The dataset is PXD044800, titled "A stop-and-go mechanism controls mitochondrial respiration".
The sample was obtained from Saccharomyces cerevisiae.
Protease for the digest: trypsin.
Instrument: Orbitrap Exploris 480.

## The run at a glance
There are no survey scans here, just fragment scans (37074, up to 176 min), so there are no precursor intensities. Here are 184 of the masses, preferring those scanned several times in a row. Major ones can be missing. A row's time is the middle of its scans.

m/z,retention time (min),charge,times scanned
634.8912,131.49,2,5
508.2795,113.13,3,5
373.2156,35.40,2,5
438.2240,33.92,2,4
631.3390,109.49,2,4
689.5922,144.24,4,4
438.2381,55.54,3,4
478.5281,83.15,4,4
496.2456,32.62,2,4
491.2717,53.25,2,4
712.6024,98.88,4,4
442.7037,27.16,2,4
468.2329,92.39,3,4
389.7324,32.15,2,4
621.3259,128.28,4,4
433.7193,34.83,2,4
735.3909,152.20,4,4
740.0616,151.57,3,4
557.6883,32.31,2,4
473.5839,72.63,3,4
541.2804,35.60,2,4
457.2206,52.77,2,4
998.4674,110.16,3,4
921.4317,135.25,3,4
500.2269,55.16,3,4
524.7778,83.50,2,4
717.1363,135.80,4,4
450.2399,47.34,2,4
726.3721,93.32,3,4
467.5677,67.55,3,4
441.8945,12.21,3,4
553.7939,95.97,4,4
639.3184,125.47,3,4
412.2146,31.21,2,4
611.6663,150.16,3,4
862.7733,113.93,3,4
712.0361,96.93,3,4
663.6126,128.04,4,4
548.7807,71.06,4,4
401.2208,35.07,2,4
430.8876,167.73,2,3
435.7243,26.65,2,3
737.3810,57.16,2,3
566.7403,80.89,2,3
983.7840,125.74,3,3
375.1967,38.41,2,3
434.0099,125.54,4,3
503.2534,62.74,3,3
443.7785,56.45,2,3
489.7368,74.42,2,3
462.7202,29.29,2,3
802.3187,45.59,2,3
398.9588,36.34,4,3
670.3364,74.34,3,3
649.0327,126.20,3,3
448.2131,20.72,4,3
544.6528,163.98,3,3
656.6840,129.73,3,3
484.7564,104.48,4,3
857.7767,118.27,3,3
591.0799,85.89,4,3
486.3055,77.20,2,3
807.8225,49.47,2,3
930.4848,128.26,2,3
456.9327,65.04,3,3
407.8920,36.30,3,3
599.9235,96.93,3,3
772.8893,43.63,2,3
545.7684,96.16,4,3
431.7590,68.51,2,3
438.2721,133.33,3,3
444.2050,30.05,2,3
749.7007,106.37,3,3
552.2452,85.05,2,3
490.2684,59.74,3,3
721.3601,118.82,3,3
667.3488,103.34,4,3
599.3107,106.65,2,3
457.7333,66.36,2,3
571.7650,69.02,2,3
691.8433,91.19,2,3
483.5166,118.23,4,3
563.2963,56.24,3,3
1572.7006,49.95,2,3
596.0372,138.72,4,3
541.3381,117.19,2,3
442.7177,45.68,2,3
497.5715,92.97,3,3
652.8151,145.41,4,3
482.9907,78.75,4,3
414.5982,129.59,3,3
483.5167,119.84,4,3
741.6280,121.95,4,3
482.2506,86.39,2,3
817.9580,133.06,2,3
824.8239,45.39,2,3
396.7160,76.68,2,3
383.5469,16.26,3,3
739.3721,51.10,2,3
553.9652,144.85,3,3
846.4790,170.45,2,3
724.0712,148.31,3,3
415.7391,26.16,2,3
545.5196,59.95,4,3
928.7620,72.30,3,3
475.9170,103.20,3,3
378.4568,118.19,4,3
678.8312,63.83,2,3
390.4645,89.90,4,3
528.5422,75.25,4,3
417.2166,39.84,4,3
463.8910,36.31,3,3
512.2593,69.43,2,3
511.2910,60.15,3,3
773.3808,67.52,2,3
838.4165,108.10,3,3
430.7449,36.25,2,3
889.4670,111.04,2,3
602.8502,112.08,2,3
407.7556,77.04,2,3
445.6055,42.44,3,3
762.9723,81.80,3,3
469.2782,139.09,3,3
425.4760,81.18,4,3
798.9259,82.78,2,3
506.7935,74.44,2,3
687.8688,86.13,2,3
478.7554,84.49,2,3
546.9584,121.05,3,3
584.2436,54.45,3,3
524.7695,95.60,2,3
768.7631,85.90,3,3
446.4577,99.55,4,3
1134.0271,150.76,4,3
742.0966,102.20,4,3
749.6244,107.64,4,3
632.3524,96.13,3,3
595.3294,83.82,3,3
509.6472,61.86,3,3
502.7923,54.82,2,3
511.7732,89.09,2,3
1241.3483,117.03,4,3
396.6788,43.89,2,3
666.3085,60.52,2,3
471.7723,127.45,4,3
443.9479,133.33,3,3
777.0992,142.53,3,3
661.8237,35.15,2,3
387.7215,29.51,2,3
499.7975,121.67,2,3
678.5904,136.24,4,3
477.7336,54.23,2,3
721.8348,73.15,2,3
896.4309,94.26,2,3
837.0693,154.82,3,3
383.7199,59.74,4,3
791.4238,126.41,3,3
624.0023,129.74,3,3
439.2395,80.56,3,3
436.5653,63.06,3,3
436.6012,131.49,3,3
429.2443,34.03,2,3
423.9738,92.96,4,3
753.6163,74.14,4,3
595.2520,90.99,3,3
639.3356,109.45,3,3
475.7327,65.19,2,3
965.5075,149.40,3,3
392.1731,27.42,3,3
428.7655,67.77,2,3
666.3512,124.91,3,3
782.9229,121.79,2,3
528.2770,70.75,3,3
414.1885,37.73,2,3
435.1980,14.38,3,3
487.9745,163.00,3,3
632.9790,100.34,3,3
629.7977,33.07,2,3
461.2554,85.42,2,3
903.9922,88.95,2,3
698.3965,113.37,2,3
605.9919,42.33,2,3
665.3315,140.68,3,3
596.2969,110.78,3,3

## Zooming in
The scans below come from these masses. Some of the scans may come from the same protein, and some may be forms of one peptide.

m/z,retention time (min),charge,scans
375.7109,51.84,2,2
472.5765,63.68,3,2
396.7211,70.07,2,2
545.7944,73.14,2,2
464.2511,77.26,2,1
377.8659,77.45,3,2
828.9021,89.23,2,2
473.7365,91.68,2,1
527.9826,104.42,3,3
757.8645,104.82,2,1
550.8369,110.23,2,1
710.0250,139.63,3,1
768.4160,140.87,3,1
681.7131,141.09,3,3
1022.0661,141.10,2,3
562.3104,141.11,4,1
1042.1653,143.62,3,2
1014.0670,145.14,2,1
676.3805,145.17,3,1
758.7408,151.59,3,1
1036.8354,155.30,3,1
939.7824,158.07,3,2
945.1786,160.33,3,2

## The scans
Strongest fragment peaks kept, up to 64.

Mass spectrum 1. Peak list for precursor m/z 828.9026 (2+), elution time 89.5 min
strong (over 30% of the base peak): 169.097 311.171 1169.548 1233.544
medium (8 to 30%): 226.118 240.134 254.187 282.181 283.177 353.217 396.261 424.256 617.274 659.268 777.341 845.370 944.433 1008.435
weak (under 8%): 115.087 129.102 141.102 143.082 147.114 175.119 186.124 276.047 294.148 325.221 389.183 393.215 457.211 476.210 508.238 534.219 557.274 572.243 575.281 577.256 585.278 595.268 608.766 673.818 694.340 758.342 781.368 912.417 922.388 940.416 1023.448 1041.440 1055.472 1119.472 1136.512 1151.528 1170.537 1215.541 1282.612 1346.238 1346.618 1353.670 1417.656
Annotation:
mz,ion
1233.544,y10
1169.548,y10-CH4SO
169.097,AP internal
311.171,b4
282.181,PAI internal
240.134,b3
617.274,y10²⁺
1008.435,y8
424.256,b5
659.268,y5
353.217,APAI internal
396.261,a5
845.370,y7
226.118,PQ internal
283.177,a4
944.433,y8-CH4SO
141.102,AP-CO internal
389.183,PQY internal
1215.541,y10-H2O
595.268,y5-CH4SO
115.087,a2
585.278,y10-CH4SO²⁺
781.368,y7-CH4SO
572.243,y4
608.766,y10-NH3²⁺
457.211,y3
1417.656,y12
1346.618,y11
758.342,y6
143.082,b2
1353.670,y12-CH4SO
575.281,PQYSV internal
294.148,y2
147.114,y1
1119.472,y9-NH3
476.210,PQYS internal
129.102,y1-H2O
673.818,y11²⁺
694.340,y6-CH4SO
393.215,y3-CH4SO
508.238,y4-CH4SO
Leading candidate: AAPAIPQYSVSDYM[Oxidation]K
Confidence in the match: 0.99
Protein: Mitochondrial phosphate carrier protein (MIR1, P23641)

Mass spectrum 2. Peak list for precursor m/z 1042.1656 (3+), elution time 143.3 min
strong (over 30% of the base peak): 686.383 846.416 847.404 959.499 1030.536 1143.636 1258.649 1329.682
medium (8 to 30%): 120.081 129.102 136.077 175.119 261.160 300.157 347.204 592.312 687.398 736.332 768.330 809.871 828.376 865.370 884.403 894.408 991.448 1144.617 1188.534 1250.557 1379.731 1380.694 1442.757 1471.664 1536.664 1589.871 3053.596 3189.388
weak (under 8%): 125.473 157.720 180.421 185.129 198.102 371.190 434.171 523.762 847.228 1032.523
Annotation:
mz,ion
846.416,y7
1030.536,y9
959.499,y8
686.383,y6
1329.682,y12
1258.649,y11
768.330,b14²⁺
347.204,y3
1471.664,b14-CH4SO
1188.534,b11
1442.757,y13
991.448,b18²⁺
300.157,LAD internal
884.403,b7-H2O
120.081,imm. F
136.077,imm. Y
261.160,FL internal
592.312,b5
175.119,y1
371.190,ADIA internal
185.129,LA internal
Leading candidate: YKNSVYM[Oxidation]GSAAM[Oxidation]AEFLADIALC[Carbamidomethyl]PLEATR
Confidence in the match: 0.90
Protein: Mitochondrial phosphate carrier protein (MIR1, P23641)

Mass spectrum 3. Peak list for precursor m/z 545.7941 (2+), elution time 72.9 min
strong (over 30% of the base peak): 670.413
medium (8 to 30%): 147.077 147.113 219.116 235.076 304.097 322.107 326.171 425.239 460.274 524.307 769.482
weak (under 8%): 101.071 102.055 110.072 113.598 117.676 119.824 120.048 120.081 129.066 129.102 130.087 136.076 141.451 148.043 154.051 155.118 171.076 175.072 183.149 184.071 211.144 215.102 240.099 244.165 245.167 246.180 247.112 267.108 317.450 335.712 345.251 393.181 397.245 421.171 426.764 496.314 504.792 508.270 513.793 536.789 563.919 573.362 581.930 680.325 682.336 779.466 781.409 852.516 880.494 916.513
Annotation:
mz,ion
670.413,y6
425.239,VPID internal
769.482,y7
322.107,b3
219.116,M[Oxidation]V-CO internal
326.171,PID internal
524.307,PIDVV internal
147.113,y1
304.097,b3-H2O
147.077,a2
460.274,y4
235.076,SM[Oxidation] internal
513.793,precursor-CH4SO²⁺
175.072,b2
129.102,y1-H2O
345.251,y3
246.180,y2
130.087,y1-NH3
247.112,M[Oxidation]V internal
916.513,y8
573.362,y5
183.149,PI-CO internal
852.516,y8-CH4SO
335.712,y6²⁺
393.181,a4
211.144,PI internal
781.409,b8-CH4SO
421.171,b4
682.336,b7-CH4SO
536.789,precursor-H2O²⁺
215.102,DV internal
Leading candidate: SSM[Oxidation]VPIDVVK
Confidence in the match: 0.99
Protein: Mitochondrial phosphate carrier protein (MIR1, P23641)

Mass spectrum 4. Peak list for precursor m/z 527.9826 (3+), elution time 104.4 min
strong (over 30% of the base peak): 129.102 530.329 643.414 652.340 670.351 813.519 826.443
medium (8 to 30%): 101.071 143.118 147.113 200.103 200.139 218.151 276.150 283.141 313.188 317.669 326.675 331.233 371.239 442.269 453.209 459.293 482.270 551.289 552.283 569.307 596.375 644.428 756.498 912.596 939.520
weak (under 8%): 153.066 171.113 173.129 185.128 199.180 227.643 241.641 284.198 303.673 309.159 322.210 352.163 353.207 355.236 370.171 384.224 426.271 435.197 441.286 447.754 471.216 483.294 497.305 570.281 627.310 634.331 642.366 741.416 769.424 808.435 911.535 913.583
Annotation:
mz,ion
813.519,y8
530.329,y5
643.414,y6
670.351,b7
129.102,y1-H2O
652.340,b7-H2O
826.443,b9
283.141,PGQ internal
313.188,LAQ internal
912.596,y9
939.520,b10
143.118,GL-CO internal
331.233,y3
326.675,b7-H2O²⁺
756.498,y7
459.293,y4
551.289,b6-H2O
200.103,AQ internal
442.269,y4-NH3
482.270,b5
218.151,y2
147.113,y1
552.283,b6-NH3
101.071,imm. Q
276.150,b6-H2O²⁺
200.139,b2
569.307,b6
171.113,GL internal
471.216,PGQST internal
769.424,b8
370.171,PGQS internal
284.198,GLL internal
322.210,y6²⁺
441.286,y4-H2O
185.128,LA internal
384.224,AQLA internal
808.435,b9-H2O
355.236,GLLA internal
241.641,b5²⁺
426.271,LLAQ internal
911.535,a10
Leading candidate: KAPGQSTVGLLAQLAK
Confidence in the match: 0.99
Protein: Mitochondrial phosphate carrier protein (MIR1, P23641)

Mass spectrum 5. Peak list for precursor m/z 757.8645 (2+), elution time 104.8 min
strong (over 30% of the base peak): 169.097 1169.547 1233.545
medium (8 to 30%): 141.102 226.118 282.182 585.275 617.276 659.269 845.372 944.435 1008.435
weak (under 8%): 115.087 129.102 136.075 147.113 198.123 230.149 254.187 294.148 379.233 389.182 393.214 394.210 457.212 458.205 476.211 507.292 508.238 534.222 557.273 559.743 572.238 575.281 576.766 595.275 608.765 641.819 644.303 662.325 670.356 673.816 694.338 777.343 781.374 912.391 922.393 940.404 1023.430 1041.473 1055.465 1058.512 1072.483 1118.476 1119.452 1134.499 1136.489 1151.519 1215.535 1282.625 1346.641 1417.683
Compared with scan 1, this peptide measures about 142.08 Da lighter. The peaks in common include that scan's y4, y5, y7, y8, y10, y10²⁺, y11 and y11²⁺. Shifted by that mass: that scan's b4 to 169.097 (b2 here), b5 to 282.182 (b3 here).
Annotation:
mz,ion
169.097,b2
1233.545,y10
1169.547,y10-CH4SO
617.276,y10²⁺
141.102,a2
1008.435,y8
226.118,PQ internal
282.182,b3
659.269,y5
944.435,y8-CH4SO
845.372,y7
585.275,y10-CH4SO²⁺
781.374,y7-CH4SO
389.182,PQY internal
457.212,y3
595.275,y5-CH4SO
129.102,y1-H2O
694.338,y6-CH4SO
1136.489,y9
198.123,PQ-CO internal
294.148,y2
476.211,PQYS internal
136.075,imm. Y
608.765,y10-NH3²⁺
1215.535,y10-H2O
393.214,y3-CH4SO
147.113,y1
575.281,PQYSV internal
572.238,y4
254.187,a3
379.233,b4
508.238,y4-CH4SO
230.149,y2-CH4SO
641.819,y11-CH4SO²⁺
1058.512,b10
1118.476,y9-H2O
1282.625,y11-CH4SO
1346.641,y11
507.292,b5
673.816,y11²⁺
559.743,y9-H2O²⁺
670.356,b6
Leading candidate: PAIPQYSVSDYM[Oxidation]K
Confidence in the match: 0.99
Protein: Mitochondrial phosphate carrier protein (MIR1, P23641)

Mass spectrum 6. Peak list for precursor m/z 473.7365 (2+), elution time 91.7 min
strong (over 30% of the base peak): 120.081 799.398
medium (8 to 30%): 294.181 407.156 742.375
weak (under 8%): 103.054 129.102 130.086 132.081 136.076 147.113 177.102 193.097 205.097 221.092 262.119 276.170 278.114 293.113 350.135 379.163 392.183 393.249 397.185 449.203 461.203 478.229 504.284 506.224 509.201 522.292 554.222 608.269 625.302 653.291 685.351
Annotation:
mz,ion
120.081,imm. F
799.398,y7
294.181,y2
742.375,y6
407.156,GGYE internal
177.102,a2
205.097,b2
136.076,imm. Y
147.113,y1
393.249,y3
350.135,GYE internal
129.102,y1-H2O
522.292,y4
278.114,GGY internal
221.092,GY internal
293.113,YE internal
130.086,y1-NH3
193.097,GY-CO internal
685.351,y5
262.119,b3
392.183,YEV internal
449.203,GYEV internal
653.291,b6
276.170,y2-H2O
554.222,b5
625.302,a6
504.284,y4-H2O
Leading candidate: FGGYEVFK
Confidence in the match: 0.99
Protein: Mitochondrial phosphate carrier protein (MIR1, P23641)

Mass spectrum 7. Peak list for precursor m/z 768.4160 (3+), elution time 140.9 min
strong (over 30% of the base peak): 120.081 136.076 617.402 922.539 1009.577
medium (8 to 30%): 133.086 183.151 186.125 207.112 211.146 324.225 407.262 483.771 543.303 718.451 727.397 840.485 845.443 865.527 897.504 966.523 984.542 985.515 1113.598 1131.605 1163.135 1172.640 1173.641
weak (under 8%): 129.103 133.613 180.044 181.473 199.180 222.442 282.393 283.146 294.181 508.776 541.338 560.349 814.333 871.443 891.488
Annotation:
mz,ion
120.081,imm. F
136.076,imm. Y
1009.577,y9
617.402,y5
922.539,y8
718.451,y6
966.523,b9-H2O
840.485,b7
984.542,b9
727.397,b6
407.262,y3
1173.641,y10+i
1113.598,b10-H2O
1172.640,y10
897.504,b8
865.527,y7
211.146,PI internal
183.151,PI-CO internal
1131.605,b10
483.771,b9-H2O²⁺
129.103,y1-H2O
199.180,a2
294.181,y2
541.338,b4
Leading candidate: ILK[Carbamidomethyl]EEGIGSFYSGFTPILFK
Confidence in the match: 0.55
Other contenders: [Carbamidomethyl]-ILKEEGIGSFYSGFTPILFK (0.10); ILKE[Carbamidomethyl]EGIGSFYSGFTPILFK (0.05)
Localization is not certain.
Protein: Mitochondrial phosphate carrier protein (MIR1, P23641), if the peptide is right

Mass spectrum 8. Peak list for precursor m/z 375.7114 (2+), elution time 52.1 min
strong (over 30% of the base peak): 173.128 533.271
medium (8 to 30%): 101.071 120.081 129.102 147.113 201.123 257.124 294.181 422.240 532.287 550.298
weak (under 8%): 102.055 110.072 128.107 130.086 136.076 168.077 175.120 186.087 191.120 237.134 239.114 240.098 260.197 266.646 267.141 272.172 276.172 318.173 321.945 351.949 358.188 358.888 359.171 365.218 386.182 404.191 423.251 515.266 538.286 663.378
Annotation:
mz,ion
173.128,a2
533.271,y5-NH3
550.298,y5
120.081,imm. F
422.240,y4
147.113,y1
129.102,y1-H2O
294.181,y2
257.124,QGA internal
201.123,b2
101.071,imm. Q
130.086,y1-NH3
404.191,QGAF internal
365.218,y3
186.087,QG internal
276.172,y2-H2O
663.378,y6
267.141,y5-NH3²⁺
Leading candidate: SIQGAFK
Confidence in the match: 0.99
Protein: Mitochondrial phosphate carrier protein (MIR1, P23641)

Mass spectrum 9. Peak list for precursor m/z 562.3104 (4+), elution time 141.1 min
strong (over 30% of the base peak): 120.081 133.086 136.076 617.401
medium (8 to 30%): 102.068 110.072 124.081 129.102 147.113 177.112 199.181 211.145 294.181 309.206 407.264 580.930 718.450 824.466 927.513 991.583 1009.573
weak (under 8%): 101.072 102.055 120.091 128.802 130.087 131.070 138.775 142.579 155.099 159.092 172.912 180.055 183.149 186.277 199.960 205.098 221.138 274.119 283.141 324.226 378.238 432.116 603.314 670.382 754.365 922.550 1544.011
Annotation:
mz,ion
120.081,imm. F
136.076,imm. Y
617.401,y5
129.102,y1-H2O
407.264,y3
309.206,y5²⁺
294.181,y2
147.113,y1
211.145,PI internal
718.450,y6
927.513,b9
199.181,a2
1009.573,y9
183.149,PI-CO internal
324.226,PIL internal
922.550,y8
670.382,b6
130.087,y1-NH3
205.098,GF internal
102.055,imm. E
Leading candidate: ILKEEGIGSFYSGFTPILFK
Confidence in the match: 0.90
Protein: Mitochondrial phosphate carrier protein (MIR1, P23641)

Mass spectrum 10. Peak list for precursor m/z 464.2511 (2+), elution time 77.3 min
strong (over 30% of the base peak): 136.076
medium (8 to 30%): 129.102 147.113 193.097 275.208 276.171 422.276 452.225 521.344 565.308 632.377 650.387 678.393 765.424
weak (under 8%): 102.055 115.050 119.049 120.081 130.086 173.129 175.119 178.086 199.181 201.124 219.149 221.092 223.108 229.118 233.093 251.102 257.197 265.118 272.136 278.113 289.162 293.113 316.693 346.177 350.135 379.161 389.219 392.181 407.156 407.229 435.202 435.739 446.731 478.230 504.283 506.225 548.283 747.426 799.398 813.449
Annotation:
mz,ion
136.076,imm. Y
650.387,y5
129.102,y1-H2O
521.344,y4
422.276,y3
276.171,FK internal
193.097,GY-CO internal
275.208,y2
147.113,y1
632.377,y5-H2O
293.113,YE internal
407.229,y6²⁺
435.739,y7²⁺
278.113,b3
115.050,b2
813.449,y6
130.086,y1-NH3
265.118,YE-CO internal
407.156,b4
120.081,imm. F
221.092,GY internal
229.118,EV internal
392.181,YEV internal
257.197,y2-H2O
379.161,a4
201.124,EV-CO internal
316.693,y5-H2O²⁺
102.055,imm. E
506.225,b5
350.135,GYE internal
478.230,a5
504.283,EVFK internal
Leading candidate: GGYEVFKK
Confidence in the match: 0.99
Protein: Mitochondrial phosphate carrier protein (MIR1, P23641)

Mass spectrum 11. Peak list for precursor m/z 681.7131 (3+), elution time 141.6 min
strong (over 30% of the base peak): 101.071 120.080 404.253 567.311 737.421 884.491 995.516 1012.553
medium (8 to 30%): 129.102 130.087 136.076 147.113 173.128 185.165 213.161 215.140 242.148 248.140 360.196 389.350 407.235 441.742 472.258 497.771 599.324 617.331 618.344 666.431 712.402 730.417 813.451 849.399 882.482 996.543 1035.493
Annotation:
mz,ion
737.421,y7
884.491,y8
567.311,y5
120.080,imm. F
995.516,y9-NH3
1012.553,y9
101.071,imm. Q
404.253,y4
360.196,b3
712.402,b7-H2O
136.076,imm. Y
730.417,b7
129.102,y1-H2O
617.331,b6
185.165,a2
497.771,y9-H2O²⁺
213.161,b2
599.324,b6-H2O
130.087,y1-NH3
147.113,y1
813.451,b8-H2O
242.148,LQ internal
215.140,TL internal
Leading candidate: LVM[Oxidation]VGTLTSLQFGIYGSLK
Confidence in the match: 0.99
Protein: Mitochondrial phosphate carrier protein (MIR1, P23641)

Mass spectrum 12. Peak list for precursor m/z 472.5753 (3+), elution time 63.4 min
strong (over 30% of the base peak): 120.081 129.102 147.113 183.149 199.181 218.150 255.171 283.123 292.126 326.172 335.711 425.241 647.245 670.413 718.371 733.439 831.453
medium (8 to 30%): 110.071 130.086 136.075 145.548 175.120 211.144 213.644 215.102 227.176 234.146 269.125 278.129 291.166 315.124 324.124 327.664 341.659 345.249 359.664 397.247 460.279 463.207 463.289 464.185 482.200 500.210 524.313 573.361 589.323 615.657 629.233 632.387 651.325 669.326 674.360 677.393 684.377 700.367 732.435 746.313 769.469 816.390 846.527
Compared with scan 3, this peptide measures about 325.13 Da heavier. Shared peaks include that scan's y1, y3, y4, y5, y6 and y6²⁺. Shifted by that mass: that scan's b2 to 500.210 (b5 here), b3 to 647.245 (b6 here), b4 to 746.313 (b7 here).
Annotation:
mz,ion
670.413,y6
129.102,y1-H2O
147.113,y1
326.172,PID internal
425.241,VPID internal
647.245,b6
335.711,y6²⁺
629.233,b6-H2O
482.200,b5-H2O
110.071,imm. H
130.086,y1-NH3
315.124,b6-H2O²⁺
460.279,y4
573.361,y5
500.210,b5
746.313,b7
324.124,b6²⁺
345.249,y3
Leading candidate: STHSSM[Oxidation]VPIDVVK
Confidence in the match: 0.90
Protein: Mitochondrial phosphate carrier protein (MIR1, P23641)

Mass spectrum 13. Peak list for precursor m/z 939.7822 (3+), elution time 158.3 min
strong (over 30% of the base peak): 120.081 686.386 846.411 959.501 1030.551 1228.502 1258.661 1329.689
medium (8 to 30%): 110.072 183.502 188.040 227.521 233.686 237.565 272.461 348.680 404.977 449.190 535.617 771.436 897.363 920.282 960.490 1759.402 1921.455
Against scan 2, the neutral mass is about 307.15 Da lighter. Shared peaks include scan 2's y6, y7, y8, y9, y11 and y12.
Annotation:
mz,ion
846.411,y7
1030.551,y9
686.386,y6
959.501,y8
120.081,imm. F
1329.689,y12
1258.661,y11
1228.502,b12
897.363,b9
Leading candidate: NSVYM[Oxidation]GSAAMAEFLADIALC[Carbamidomethyl]PLEATR
Confidence in the match: 0.60
Other contenders: NSVYMGSAAM[Oxidation]AEFLADIALC[Carbamidomethyl]PLEATR (0.30)
Localization is not certain.
Protein: Mitochondrial phosphate carrier protein (MIR1, P23641)

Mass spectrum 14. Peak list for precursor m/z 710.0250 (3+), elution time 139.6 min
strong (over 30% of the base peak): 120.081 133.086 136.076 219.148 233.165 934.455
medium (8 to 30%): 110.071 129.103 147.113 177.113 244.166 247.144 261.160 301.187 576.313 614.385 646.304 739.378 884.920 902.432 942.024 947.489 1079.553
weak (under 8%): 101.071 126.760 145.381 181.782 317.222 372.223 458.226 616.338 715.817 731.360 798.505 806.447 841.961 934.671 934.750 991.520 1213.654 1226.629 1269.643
Annotation:
mz,ion
120.081,imm. F
934.455,y16²⁺
233.165,a2
219.148,VF-CO internal
136.076,imm. Y
884.920,y15²⁺
247.144,VF internal
261.160,b2
129.103,y1-H2O
576.313,y6
301.187,y3
739.378,y7
1079.553,b9
244.166,y2
147.113,y1
1226.629,b10
372.223,y4
Leading candidate: FLVFERASEFYYGFAGPK
Confidence in the match: 0.99
Protein: Mitochondrial phosphate carrier protein (MIR1, P23641)

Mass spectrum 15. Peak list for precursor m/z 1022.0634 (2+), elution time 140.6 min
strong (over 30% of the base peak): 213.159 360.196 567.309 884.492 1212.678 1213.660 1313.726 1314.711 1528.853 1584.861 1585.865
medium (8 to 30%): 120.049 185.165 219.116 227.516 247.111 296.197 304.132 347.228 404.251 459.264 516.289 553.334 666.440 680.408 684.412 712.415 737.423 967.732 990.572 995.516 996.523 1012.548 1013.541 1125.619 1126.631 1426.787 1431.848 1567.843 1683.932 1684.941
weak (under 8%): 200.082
Same neutral mass as scan 11, at another charge. Shared peaks include scan 11's b2, b3, y4, y5, y7, y8 and y9.
Annotation:
mz,ion
360.196,b3
1585.865,y15+i
1313.726,y12
1212.678,y11
567.309,y5
213.159,b2
1584.861,y15
884.492,y8
247.111,VM[Oxidation] internal
1426.787,y13
185.165,a2
219.116,VM[Oxidation]-CO internal
404.251,y4
737.423,y7
1013.541,precursor-NH3²⁺
1126.631,y10+i
1125.619,y10
459.264,b4
996.523,y9-NH3+i
995.516,y9-NH3
304.132,M[Oxidation]VG internal
1012.548,y9
712.415,b7-H2O
1683.932,y16
1567.843,y15-NH3
296.197,b3-CH4SO
553.334,b6-CH4SO
516.289,b5
347.228,y3
680.408,y6
Leading candidate: LVM[Oxidation]VGTLTSLQFGIYGSLK
Confidence in the match: 0.99
Protein: Mitochondrial phosphate carrier protein (MIR1, P23641)

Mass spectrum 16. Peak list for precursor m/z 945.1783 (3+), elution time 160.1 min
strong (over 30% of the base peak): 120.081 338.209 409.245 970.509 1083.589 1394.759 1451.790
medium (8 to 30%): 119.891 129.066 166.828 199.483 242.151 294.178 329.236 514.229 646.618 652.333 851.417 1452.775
Annotation:
mz,ion
970.509,y9
1083.589,y10
409.245,b4
338.209,b3
1451.790,y14
120.081,imm. F
1394.759,y13
652.333,b7
294.178,y2
851.417,b10
242.151,IQ internal
129.066,AG internal
Leading candidate: [Gln->pyro-Glu]-QIIAGEGAGALLTGFGPTLLGYSIQGAFK
Confidence in the match: 0.90
Protein: Mitochondrial phosphate carrier protein (MIR1, P23641)

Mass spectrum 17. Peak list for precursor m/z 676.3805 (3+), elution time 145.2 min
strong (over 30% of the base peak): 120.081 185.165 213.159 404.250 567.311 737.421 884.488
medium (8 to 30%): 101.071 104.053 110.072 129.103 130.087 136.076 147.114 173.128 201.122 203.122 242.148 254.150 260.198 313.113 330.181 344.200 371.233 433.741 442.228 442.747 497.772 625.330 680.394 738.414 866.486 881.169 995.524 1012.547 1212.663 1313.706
Compared with scan 15, the neutral mass is about 15.99 Da lighter. The peaks in common include scan 15's y4, y5, y6, y7, y8, y9, y11 and y12. Moved by the same mass: that scan's b3 to 344.200.
Annotation:
mz,ion
884.488,y8
737.421,y7
185.165,a2
120.081,imm. F
213.159,b2
567.311,y5
404.250,y4
1012.547,y9
995.524,y9-NH3
136.076,imm. Y
101.071,imm. Q
129.103,y1-H2O
344.200,b3
147.114,y1
173.128,SL-CO internal
866.486,y8-H2O
680.394,y6
497.772,y9-H2O²⁺
242.148,LQ internal
260.198,y2
130.087,y1-NH3
1212.663,y11
442.747,y8²⁺
433.741,y8-H2O²⁺
1313.706,y12
201.122,SL internal
104.053,imm. M
Leading candidate: LVMVGTLTSLQFGIYGSLK
Confidence in the match: 0.99
Protein: Mitochondrial phosphate carrier protein (MIR1, P23641)

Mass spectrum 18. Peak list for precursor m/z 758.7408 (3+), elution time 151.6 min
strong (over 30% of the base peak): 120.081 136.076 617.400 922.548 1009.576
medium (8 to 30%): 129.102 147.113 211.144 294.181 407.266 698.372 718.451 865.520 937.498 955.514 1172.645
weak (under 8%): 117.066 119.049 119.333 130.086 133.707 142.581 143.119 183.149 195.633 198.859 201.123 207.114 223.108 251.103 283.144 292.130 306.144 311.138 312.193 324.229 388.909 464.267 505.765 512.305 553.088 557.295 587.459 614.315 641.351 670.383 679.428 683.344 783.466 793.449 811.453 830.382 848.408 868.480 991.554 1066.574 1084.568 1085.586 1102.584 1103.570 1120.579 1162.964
Compared with scan 9, the neutral mass is about 27.99 Da heavier. Recurring here: scan 9's y1, y2, y3, y5, y6, y8 and y9. Shifted by that mass: scan 9's b6 to 698.372, b9 to 955.514.
Annotation:
mz,ion
120.081,imm. F
136.076,imm. Y
1009.576,y9
617.400,y5
922.548,y8
698.372,b6
937.498,b9-H2O
718.451,y6
294.181,y2
129.102,y1-H2O
1172.645,y10
955.514,b9
147.113,y1
407.266,y3
211.144,PI internal
865.520,y7
793.449,b7-H2O
1102.584,b10
1084.568,b10-H2O
324.229,PIL internal
811.453,b7
223.108,YS-CO internal
868.480,b8
641.351,b5
512.305,b4
991.554,y9-H2O
783.466,a7
251.103,YS internal
183.149,PI-CO internal
283.144,FY-CO internal
292.130,GSF internal
130.086,y1-NH3
312.193,TPI internal
311.138,FY internal
306.144,GFT internal
670.383,a6
Leading candidate: [Formyl]-ILKEEGIGSFYSGFTPILFK
Confidence in the match: 0.80
Protein: Mitochondrial phosphate carrier protein (MIR1, P23641), if the peptide is right

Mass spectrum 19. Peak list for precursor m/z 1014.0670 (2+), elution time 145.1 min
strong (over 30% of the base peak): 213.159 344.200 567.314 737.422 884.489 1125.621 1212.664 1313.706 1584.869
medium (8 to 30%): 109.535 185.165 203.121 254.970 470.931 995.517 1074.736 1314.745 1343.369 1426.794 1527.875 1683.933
The same neutral mass as scan 17, at another charge and at about the same time. Recurring here: that scan's b2, b3, y5, y7, y8, y11 and y12.
Annotation:
mz,ion
213.159,b2
1313.706,y12
1584.869,y15
1212.664,y11
567.314,y5
737.422,y7
344.200,b3
884.489,y8
1125.621,y10
1426.794,y13
1683.933,y16
185.165,a2
995.517,y9-NH3
Leading candidate: LVMVGTLTSLQFGIYGSLK
Confidence in the match: 0.99
Protein: Mitochondrial phosphate carrier protein (MIR1, P23641)

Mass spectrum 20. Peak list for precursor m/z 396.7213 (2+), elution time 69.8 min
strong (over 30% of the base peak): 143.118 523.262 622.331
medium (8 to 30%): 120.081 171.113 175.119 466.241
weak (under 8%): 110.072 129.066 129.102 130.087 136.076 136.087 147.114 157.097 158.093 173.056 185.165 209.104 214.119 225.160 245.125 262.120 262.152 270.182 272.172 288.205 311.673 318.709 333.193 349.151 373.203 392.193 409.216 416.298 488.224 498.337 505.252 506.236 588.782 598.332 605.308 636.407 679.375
Annotation:
mz,ion
523.262,y5
622.331,y6
143.118,a2
171.113,b2
466.241,y4
120.081,imm. F
175.119,y1
129.102,VG-CO internal
245.125,y2-NH3
158.093,y1-NH3
506.236,y5-NH3
505.252,y5-H2O
157.097,VG internal
262.152,y2
392.193,y3-NH3
262.120,GGF internal
349.151,GGFS internal
605.308,y6-NH3
214.119,VGG internal
270.182,b3
409.216,y3
Leading candidate: GLVGGFSR
Confidence in the match: 0.99
Protein: Mitochondrial phosphate carrier protein (MIR1, P23641)

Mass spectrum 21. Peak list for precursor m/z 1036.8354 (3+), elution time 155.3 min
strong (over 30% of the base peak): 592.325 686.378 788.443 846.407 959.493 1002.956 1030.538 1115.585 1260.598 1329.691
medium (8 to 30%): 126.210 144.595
Annotation:
mz,ion
1030.538,y9
686.378,y6
959.493,y8
846.407,y7
1329.691,y12
1260.598,b23²⁺
Leading candidate: YKNSVYMGSAAM[Oxidation]AEFLADIALC[Carbamidomethyl]PLEATR
Confidence in the match: 0.30
Other contenders: YKNSVYM[Oxidation]GSAAMAEFLADIALC[Carbamidomethyl]PLEATR (0.25)
Localization is not certain.
Protein: Mitochondrial phosphate carrier protein (MIR1, P23641), if the peptide is right

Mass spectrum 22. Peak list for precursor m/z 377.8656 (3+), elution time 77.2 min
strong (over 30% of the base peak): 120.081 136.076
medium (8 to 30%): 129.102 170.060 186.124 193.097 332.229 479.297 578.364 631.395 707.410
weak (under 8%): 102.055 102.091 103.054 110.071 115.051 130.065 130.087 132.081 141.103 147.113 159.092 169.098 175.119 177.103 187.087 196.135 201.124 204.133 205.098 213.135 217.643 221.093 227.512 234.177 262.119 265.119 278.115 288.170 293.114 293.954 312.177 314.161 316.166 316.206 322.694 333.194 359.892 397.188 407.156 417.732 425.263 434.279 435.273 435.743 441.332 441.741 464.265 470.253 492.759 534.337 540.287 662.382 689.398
Against scan 6, this peptide measures about 185.12 Da heavier. Recurring here: that scan's b2, b3 and y1. Moved by the same mass: scan 6's y2 to 479.297 (y3 here), y3 to 578.364 (y4 here), y4 to 707.410 (y5 here).
Annotation:
mz,ion
120.081,imm. F
136.076,imm. Y
479.297,y3
707.410,y5
129.102,y1-H2O
193.097,GY-CO internal
578.364,y4
332.229,y2
102.055,imm. E
278.115,GGY internal
262.119,b3
689.398,y5-H2O
147.113,y1
293.114,YE internal
205.098,b2
407.156,GGYE internal
130.087,y1-NH3
492.759,y8²⁺
177.103,a2
221.093,GY internal
435.743,y6²⁺
187.087,b2-H2O
333.194,FK[Carbamidomethyl] internal
115.051,GG internal
265.119,YE-CO internal
Leading candidate: FGGYEVFK[Carbamidomethyl]K
Confidence in the match: 0.75
Protein: Mitochondrial phosphate carrier protein (MIR1, P23641), if the peptide is right

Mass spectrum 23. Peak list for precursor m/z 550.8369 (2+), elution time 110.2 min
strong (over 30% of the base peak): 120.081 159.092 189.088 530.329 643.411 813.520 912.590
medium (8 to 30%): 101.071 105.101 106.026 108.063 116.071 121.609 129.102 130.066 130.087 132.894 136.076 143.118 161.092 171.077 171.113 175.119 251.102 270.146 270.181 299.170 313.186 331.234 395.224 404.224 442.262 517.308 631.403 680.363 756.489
Against scan 4, this peptide measures about 481.27 Da lighter. Shared peaks include that scan's y3, y5, y6, y7, y8 and y9. Shifted by that mass: scan 4's b7 to 189.088 (b2 here).
Annotation:
mz,ion
813.520,y8
643.411,y6
530.329,y5
189.088,b2
912.590,y9
143.118,GL-CO internal
129.102,y1-H2O
161.092,a2
171.077,b2-H2O
270.146,b3-H2O
101.071,imm. Q
313.186,LAQ internal
331.234,y3
171.113,GL internal
130.087,y1-NH3
270.181,VGL internal
756.489,y7
442.262,y4-NH3
Leading candidate: STVGLLAQLAK
Confidence in the match: 0.99
Protein: Mitochondrial phosphate carrier protein (MIR1, P23641)

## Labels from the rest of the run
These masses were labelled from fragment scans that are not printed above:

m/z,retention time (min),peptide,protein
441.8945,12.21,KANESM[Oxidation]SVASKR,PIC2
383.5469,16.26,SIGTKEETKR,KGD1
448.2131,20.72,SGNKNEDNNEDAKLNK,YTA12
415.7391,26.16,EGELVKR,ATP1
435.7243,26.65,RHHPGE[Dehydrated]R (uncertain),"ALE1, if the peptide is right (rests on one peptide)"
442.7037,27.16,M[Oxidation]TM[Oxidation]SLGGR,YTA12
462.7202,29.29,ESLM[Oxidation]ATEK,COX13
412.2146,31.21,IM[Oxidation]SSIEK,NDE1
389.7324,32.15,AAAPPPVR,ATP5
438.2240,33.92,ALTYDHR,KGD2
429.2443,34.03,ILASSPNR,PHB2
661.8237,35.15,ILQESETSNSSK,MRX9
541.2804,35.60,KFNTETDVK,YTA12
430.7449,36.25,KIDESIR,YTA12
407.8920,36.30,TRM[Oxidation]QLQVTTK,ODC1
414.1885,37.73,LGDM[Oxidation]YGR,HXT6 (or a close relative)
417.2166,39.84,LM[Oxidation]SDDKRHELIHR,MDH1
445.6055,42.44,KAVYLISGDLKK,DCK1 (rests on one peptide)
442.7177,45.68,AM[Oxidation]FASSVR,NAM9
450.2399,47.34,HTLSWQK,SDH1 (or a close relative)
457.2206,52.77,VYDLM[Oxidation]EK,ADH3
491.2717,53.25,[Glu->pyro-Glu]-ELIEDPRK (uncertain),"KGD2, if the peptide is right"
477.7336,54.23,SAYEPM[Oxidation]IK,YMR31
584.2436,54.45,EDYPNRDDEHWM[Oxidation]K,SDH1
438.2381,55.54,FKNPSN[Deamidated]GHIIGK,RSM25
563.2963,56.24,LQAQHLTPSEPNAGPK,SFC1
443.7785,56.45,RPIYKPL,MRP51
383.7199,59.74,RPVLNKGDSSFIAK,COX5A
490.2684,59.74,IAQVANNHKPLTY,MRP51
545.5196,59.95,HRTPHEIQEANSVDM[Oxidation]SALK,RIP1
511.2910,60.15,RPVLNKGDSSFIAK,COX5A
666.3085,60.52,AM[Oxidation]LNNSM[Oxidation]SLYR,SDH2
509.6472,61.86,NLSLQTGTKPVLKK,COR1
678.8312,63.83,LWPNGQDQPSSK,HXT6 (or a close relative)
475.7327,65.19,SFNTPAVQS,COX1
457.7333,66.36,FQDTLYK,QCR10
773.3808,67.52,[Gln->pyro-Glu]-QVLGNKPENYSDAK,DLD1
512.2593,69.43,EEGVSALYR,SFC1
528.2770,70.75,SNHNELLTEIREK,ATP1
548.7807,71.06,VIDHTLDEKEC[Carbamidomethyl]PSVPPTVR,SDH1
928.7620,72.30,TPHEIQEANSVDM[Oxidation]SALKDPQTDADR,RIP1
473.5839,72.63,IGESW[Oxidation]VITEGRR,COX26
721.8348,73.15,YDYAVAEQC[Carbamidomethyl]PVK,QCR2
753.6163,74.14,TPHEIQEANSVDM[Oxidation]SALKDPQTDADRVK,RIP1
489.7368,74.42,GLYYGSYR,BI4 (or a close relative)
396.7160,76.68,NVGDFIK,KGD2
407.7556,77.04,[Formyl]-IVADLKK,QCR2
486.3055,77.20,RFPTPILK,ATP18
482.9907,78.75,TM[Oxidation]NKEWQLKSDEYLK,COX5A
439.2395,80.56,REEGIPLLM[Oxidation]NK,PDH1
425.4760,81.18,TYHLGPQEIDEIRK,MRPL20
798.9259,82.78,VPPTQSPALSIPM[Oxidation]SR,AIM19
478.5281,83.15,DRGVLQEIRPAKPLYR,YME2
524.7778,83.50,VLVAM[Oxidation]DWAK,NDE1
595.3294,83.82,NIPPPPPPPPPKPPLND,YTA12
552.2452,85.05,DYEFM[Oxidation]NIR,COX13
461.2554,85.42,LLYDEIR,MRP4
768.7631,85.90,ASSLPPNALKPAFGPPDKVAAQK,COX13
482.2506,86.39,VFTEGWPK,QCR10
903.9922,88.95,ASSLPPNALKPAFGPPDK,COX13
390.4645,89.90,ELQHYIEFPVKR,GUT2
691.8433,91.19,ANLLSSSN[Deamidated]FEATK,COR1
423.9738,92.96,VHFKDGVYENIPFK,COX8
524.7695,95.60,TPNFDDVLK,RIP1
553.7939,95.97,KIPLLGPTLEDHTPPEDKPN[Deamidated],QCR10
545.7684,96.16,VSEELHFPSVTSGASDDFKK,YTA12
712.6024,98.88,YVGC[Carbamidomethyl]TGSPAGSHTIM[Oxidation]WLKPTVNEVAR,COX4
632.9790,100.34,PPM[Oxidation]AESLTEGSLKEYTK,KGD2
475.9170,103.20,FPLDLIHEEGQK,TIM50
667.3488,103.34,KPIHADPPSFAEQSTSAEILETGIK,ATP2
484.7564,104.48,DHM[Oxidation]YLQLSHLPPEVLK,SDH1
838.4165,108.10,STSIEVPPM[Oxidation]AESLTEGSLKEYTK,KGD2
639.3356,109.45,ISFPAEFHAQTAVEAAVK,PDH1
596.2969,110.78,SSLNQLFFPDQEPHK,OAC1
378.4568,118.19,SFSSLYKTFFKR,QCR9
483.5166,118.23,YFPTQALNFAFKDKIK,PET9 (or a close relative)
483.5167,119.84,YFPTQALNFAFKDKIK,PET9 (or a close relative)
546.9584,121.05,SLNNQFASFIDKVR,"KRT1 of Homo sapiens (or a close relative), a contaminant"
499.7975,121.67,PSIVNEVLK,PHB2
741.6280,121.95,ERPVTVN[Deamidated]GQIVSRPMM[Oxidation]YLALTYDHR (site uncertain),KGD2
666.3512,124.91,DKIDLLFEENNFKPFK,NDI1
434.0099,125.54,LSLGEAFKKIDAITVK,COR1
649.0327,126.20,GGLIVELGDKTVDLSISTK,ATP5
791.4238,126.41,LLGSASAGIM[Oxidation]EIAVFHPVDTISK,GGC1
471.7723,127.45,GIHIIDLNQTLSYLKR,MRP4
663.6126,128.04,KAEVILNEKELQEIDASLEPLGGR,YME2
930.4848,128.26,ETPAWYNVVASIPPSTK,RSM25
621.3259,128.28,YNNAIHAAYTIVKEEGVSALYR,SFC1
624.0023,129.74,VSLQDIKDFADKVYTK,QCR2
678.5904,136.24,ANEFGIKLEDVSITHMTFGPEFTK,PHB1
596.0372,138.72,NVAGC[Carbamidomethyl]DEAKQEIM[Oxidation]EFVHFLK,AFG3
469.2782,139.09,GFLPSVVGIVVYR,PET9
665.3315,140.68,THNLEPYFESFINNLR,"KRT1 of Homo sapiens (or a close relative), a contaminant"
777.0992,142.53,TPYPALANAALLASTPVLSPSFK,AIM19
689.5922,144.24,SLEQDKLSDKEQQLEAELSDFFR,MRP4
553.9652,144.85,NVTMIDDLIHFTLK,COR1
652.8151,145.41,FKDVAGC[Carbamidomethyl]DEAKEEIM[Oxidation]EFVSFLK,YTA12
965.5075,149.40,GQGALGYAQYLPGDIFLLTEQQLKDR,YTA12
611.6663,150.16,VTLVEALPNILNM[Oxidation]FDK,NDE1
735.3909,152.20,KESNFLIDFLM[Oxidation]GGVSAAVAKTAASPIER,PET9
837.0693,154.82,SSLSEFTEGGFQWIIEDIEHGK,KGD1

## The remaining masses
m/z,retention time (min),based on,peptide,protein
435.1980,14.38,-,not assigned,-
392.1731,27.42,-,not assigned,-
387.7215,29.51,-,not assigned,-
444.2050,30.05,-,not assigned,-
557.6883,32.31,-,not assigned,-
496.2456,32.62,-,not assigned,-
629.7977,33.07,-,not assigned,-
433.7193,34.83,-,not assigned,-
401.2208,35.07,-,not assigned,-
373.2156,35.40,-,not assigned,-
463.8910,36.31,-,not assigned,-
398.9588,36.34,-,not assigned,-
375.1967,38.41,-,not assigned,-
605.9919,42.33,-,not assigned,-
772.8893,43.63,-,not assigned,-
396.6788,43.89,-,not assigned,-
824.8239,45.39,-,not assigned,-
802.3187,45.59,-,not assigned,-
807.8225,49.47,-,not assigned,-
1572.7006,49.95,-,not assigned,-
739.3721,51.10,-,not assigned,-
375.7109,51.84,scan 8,SIQGAFK,MIR1
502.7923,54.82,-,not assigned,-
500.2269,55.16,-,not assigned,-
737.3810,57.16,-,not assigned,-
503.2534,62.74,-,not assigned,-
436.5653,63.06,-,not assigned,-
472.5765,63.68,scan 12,STHSSM[Oxidation]VPIDVVK,MIR1
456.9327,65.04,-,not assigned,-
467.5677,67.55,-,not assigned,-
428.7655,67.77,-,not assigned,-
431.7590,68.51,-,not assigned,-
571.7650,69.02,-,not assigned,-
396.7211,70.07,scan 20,GLVGGFSR,MIR1
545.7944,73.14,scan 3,SSM[Oxidation]VPIDVVK,MIR1
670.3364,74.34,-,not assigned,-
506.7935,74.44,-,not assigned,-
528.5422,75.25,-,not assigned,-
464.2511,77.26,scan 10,GGYEVFKK,MIR1
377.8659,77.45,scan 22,FGGYEVFK[Carbamidomethyl]K (uncertain),"MIR1, if the peptide is right"
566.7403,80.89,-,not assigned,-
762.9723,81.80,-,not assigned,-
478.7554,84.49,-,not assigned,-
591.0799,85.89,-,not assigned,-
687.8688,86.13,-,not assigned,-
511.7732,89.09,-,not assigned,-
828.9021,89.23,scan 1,AAPAIPQYSVSDYM[Oxidation]K,MIR1
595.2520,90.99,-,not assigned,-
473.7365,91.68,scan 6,FGGYEVFK,MIR1
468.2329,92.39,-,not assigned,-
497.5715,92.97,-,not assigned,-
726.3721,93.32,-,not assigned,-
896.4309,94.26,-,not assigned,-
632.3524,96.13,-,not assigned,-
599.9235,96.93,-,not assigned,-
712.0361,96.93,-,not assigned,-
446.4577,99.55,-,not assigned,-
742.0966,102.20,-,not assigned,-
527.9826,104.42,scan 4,KAPGQSTVGLLAQLAK,MIR1
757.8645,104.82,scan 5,PAIPQYSVSDYM[Oxidation]K,MIR1
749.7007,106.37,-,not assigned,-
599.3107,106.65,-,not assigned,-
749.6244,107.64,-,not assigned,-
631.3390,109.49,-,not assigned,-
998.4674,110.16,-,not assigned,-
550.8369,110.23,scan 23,STVGLLAQLAK,MIR1
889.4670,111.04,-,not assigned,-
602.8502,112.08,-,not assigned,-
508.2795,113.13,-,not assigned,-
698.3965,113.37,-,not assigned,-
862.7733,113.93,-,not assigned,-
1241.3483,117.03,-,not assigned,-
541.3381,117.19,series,"likely a PEG-type polymer or detergent, in a series 44.026 Da apart in neutral mass",-
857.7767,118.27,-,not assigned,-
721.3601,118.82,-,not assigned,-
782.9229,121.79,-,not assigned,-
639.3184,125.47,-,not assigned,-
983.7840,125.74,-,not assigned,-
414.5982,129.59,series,"likely a PEG-type polymer or detergent, in a series 44.026 Da apart in neutral mass",-
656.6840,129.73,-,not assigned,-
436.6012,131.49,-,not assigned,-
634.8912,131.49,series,"likely a PEG-type polymer or detergent, in a series 44.026 Da apart in neutral mass",-
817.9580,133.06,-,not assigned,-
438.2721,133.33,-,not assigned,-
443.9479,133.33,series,"likely a PEG-type polymer or detergent, in a series 44.026 Da apart in neutral mass",-
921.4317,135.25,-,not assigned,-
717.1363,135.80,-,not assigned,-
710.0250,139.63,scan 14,FLVFERASEFYYGFAGPK,MIR1
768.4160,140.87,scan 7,ILK[Carbamidomethyl]EEGIGSFYSGFTPILFK (uncertain),"MIR1, if the peptide is right"
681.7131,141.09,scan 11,LVM[Oxidation]VGTLTSLQFGIYGSLK,MIR1
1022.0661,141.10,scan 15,LVM[Oxidation]VGTLTSLQFGIYGSLK,MIR1
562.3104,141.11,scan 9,ILKEEGIGSFYSGFTPILFK,MIR1
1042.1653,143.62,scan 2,YKNSVYM[Oxidation]GSAAM[Oxidation]AEFLADIALC[Carbamidomethyl]PLEATR,MIR1
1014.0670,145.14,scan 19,LVMVGTLTSLQFGIYGSLK,MIR1
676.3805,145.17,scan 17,LVMVGTLTSLQFGIYGSLK,MIR1
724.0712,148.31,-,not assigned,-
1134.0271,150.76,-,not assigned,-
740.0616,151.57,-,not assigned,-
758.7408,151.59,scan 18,[Formyl]-ILKEEGIGSFYSGFTPILFK (uncertain),"MIR1, if the peptide is right"
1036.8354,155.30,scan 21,YKNSVYMGSAAM[Oxidation]AEFLADIALC[Carbamidomethyl]PLEATR (only a guess),"MIR1, if the peptide is right"
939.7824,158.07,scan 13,NSVYM[Oxidation]GSAAMAEFLADIALC[Carbamidomethyl]PLEATR (site uncertain),MIR1
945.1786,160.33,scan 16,[Gln->pyro-Glu]-QIIAGEGAGALLTGFGPTLLGYSIQGAFK,MIR1
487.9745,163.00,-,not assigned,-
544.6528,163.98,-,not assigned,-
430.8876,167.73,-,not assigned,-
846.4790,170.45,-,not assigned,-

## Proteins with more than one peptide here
- Scans 1, 2, 3, 4, 5, 6, 8, 9, 10, 11, 12, 13, 14, 15, 16, 17, 19, 20 and 23: 16 peptides of Mitochondrial phosphate carrier protein (MIR1, P23641). These scans cover residues 5-19, 30-42, 62-99, 113-140, 152-179, 188-205, 247-262 and 277-295 of its 311 residues. Scans 7, 18, 21 and 22 may belong here too.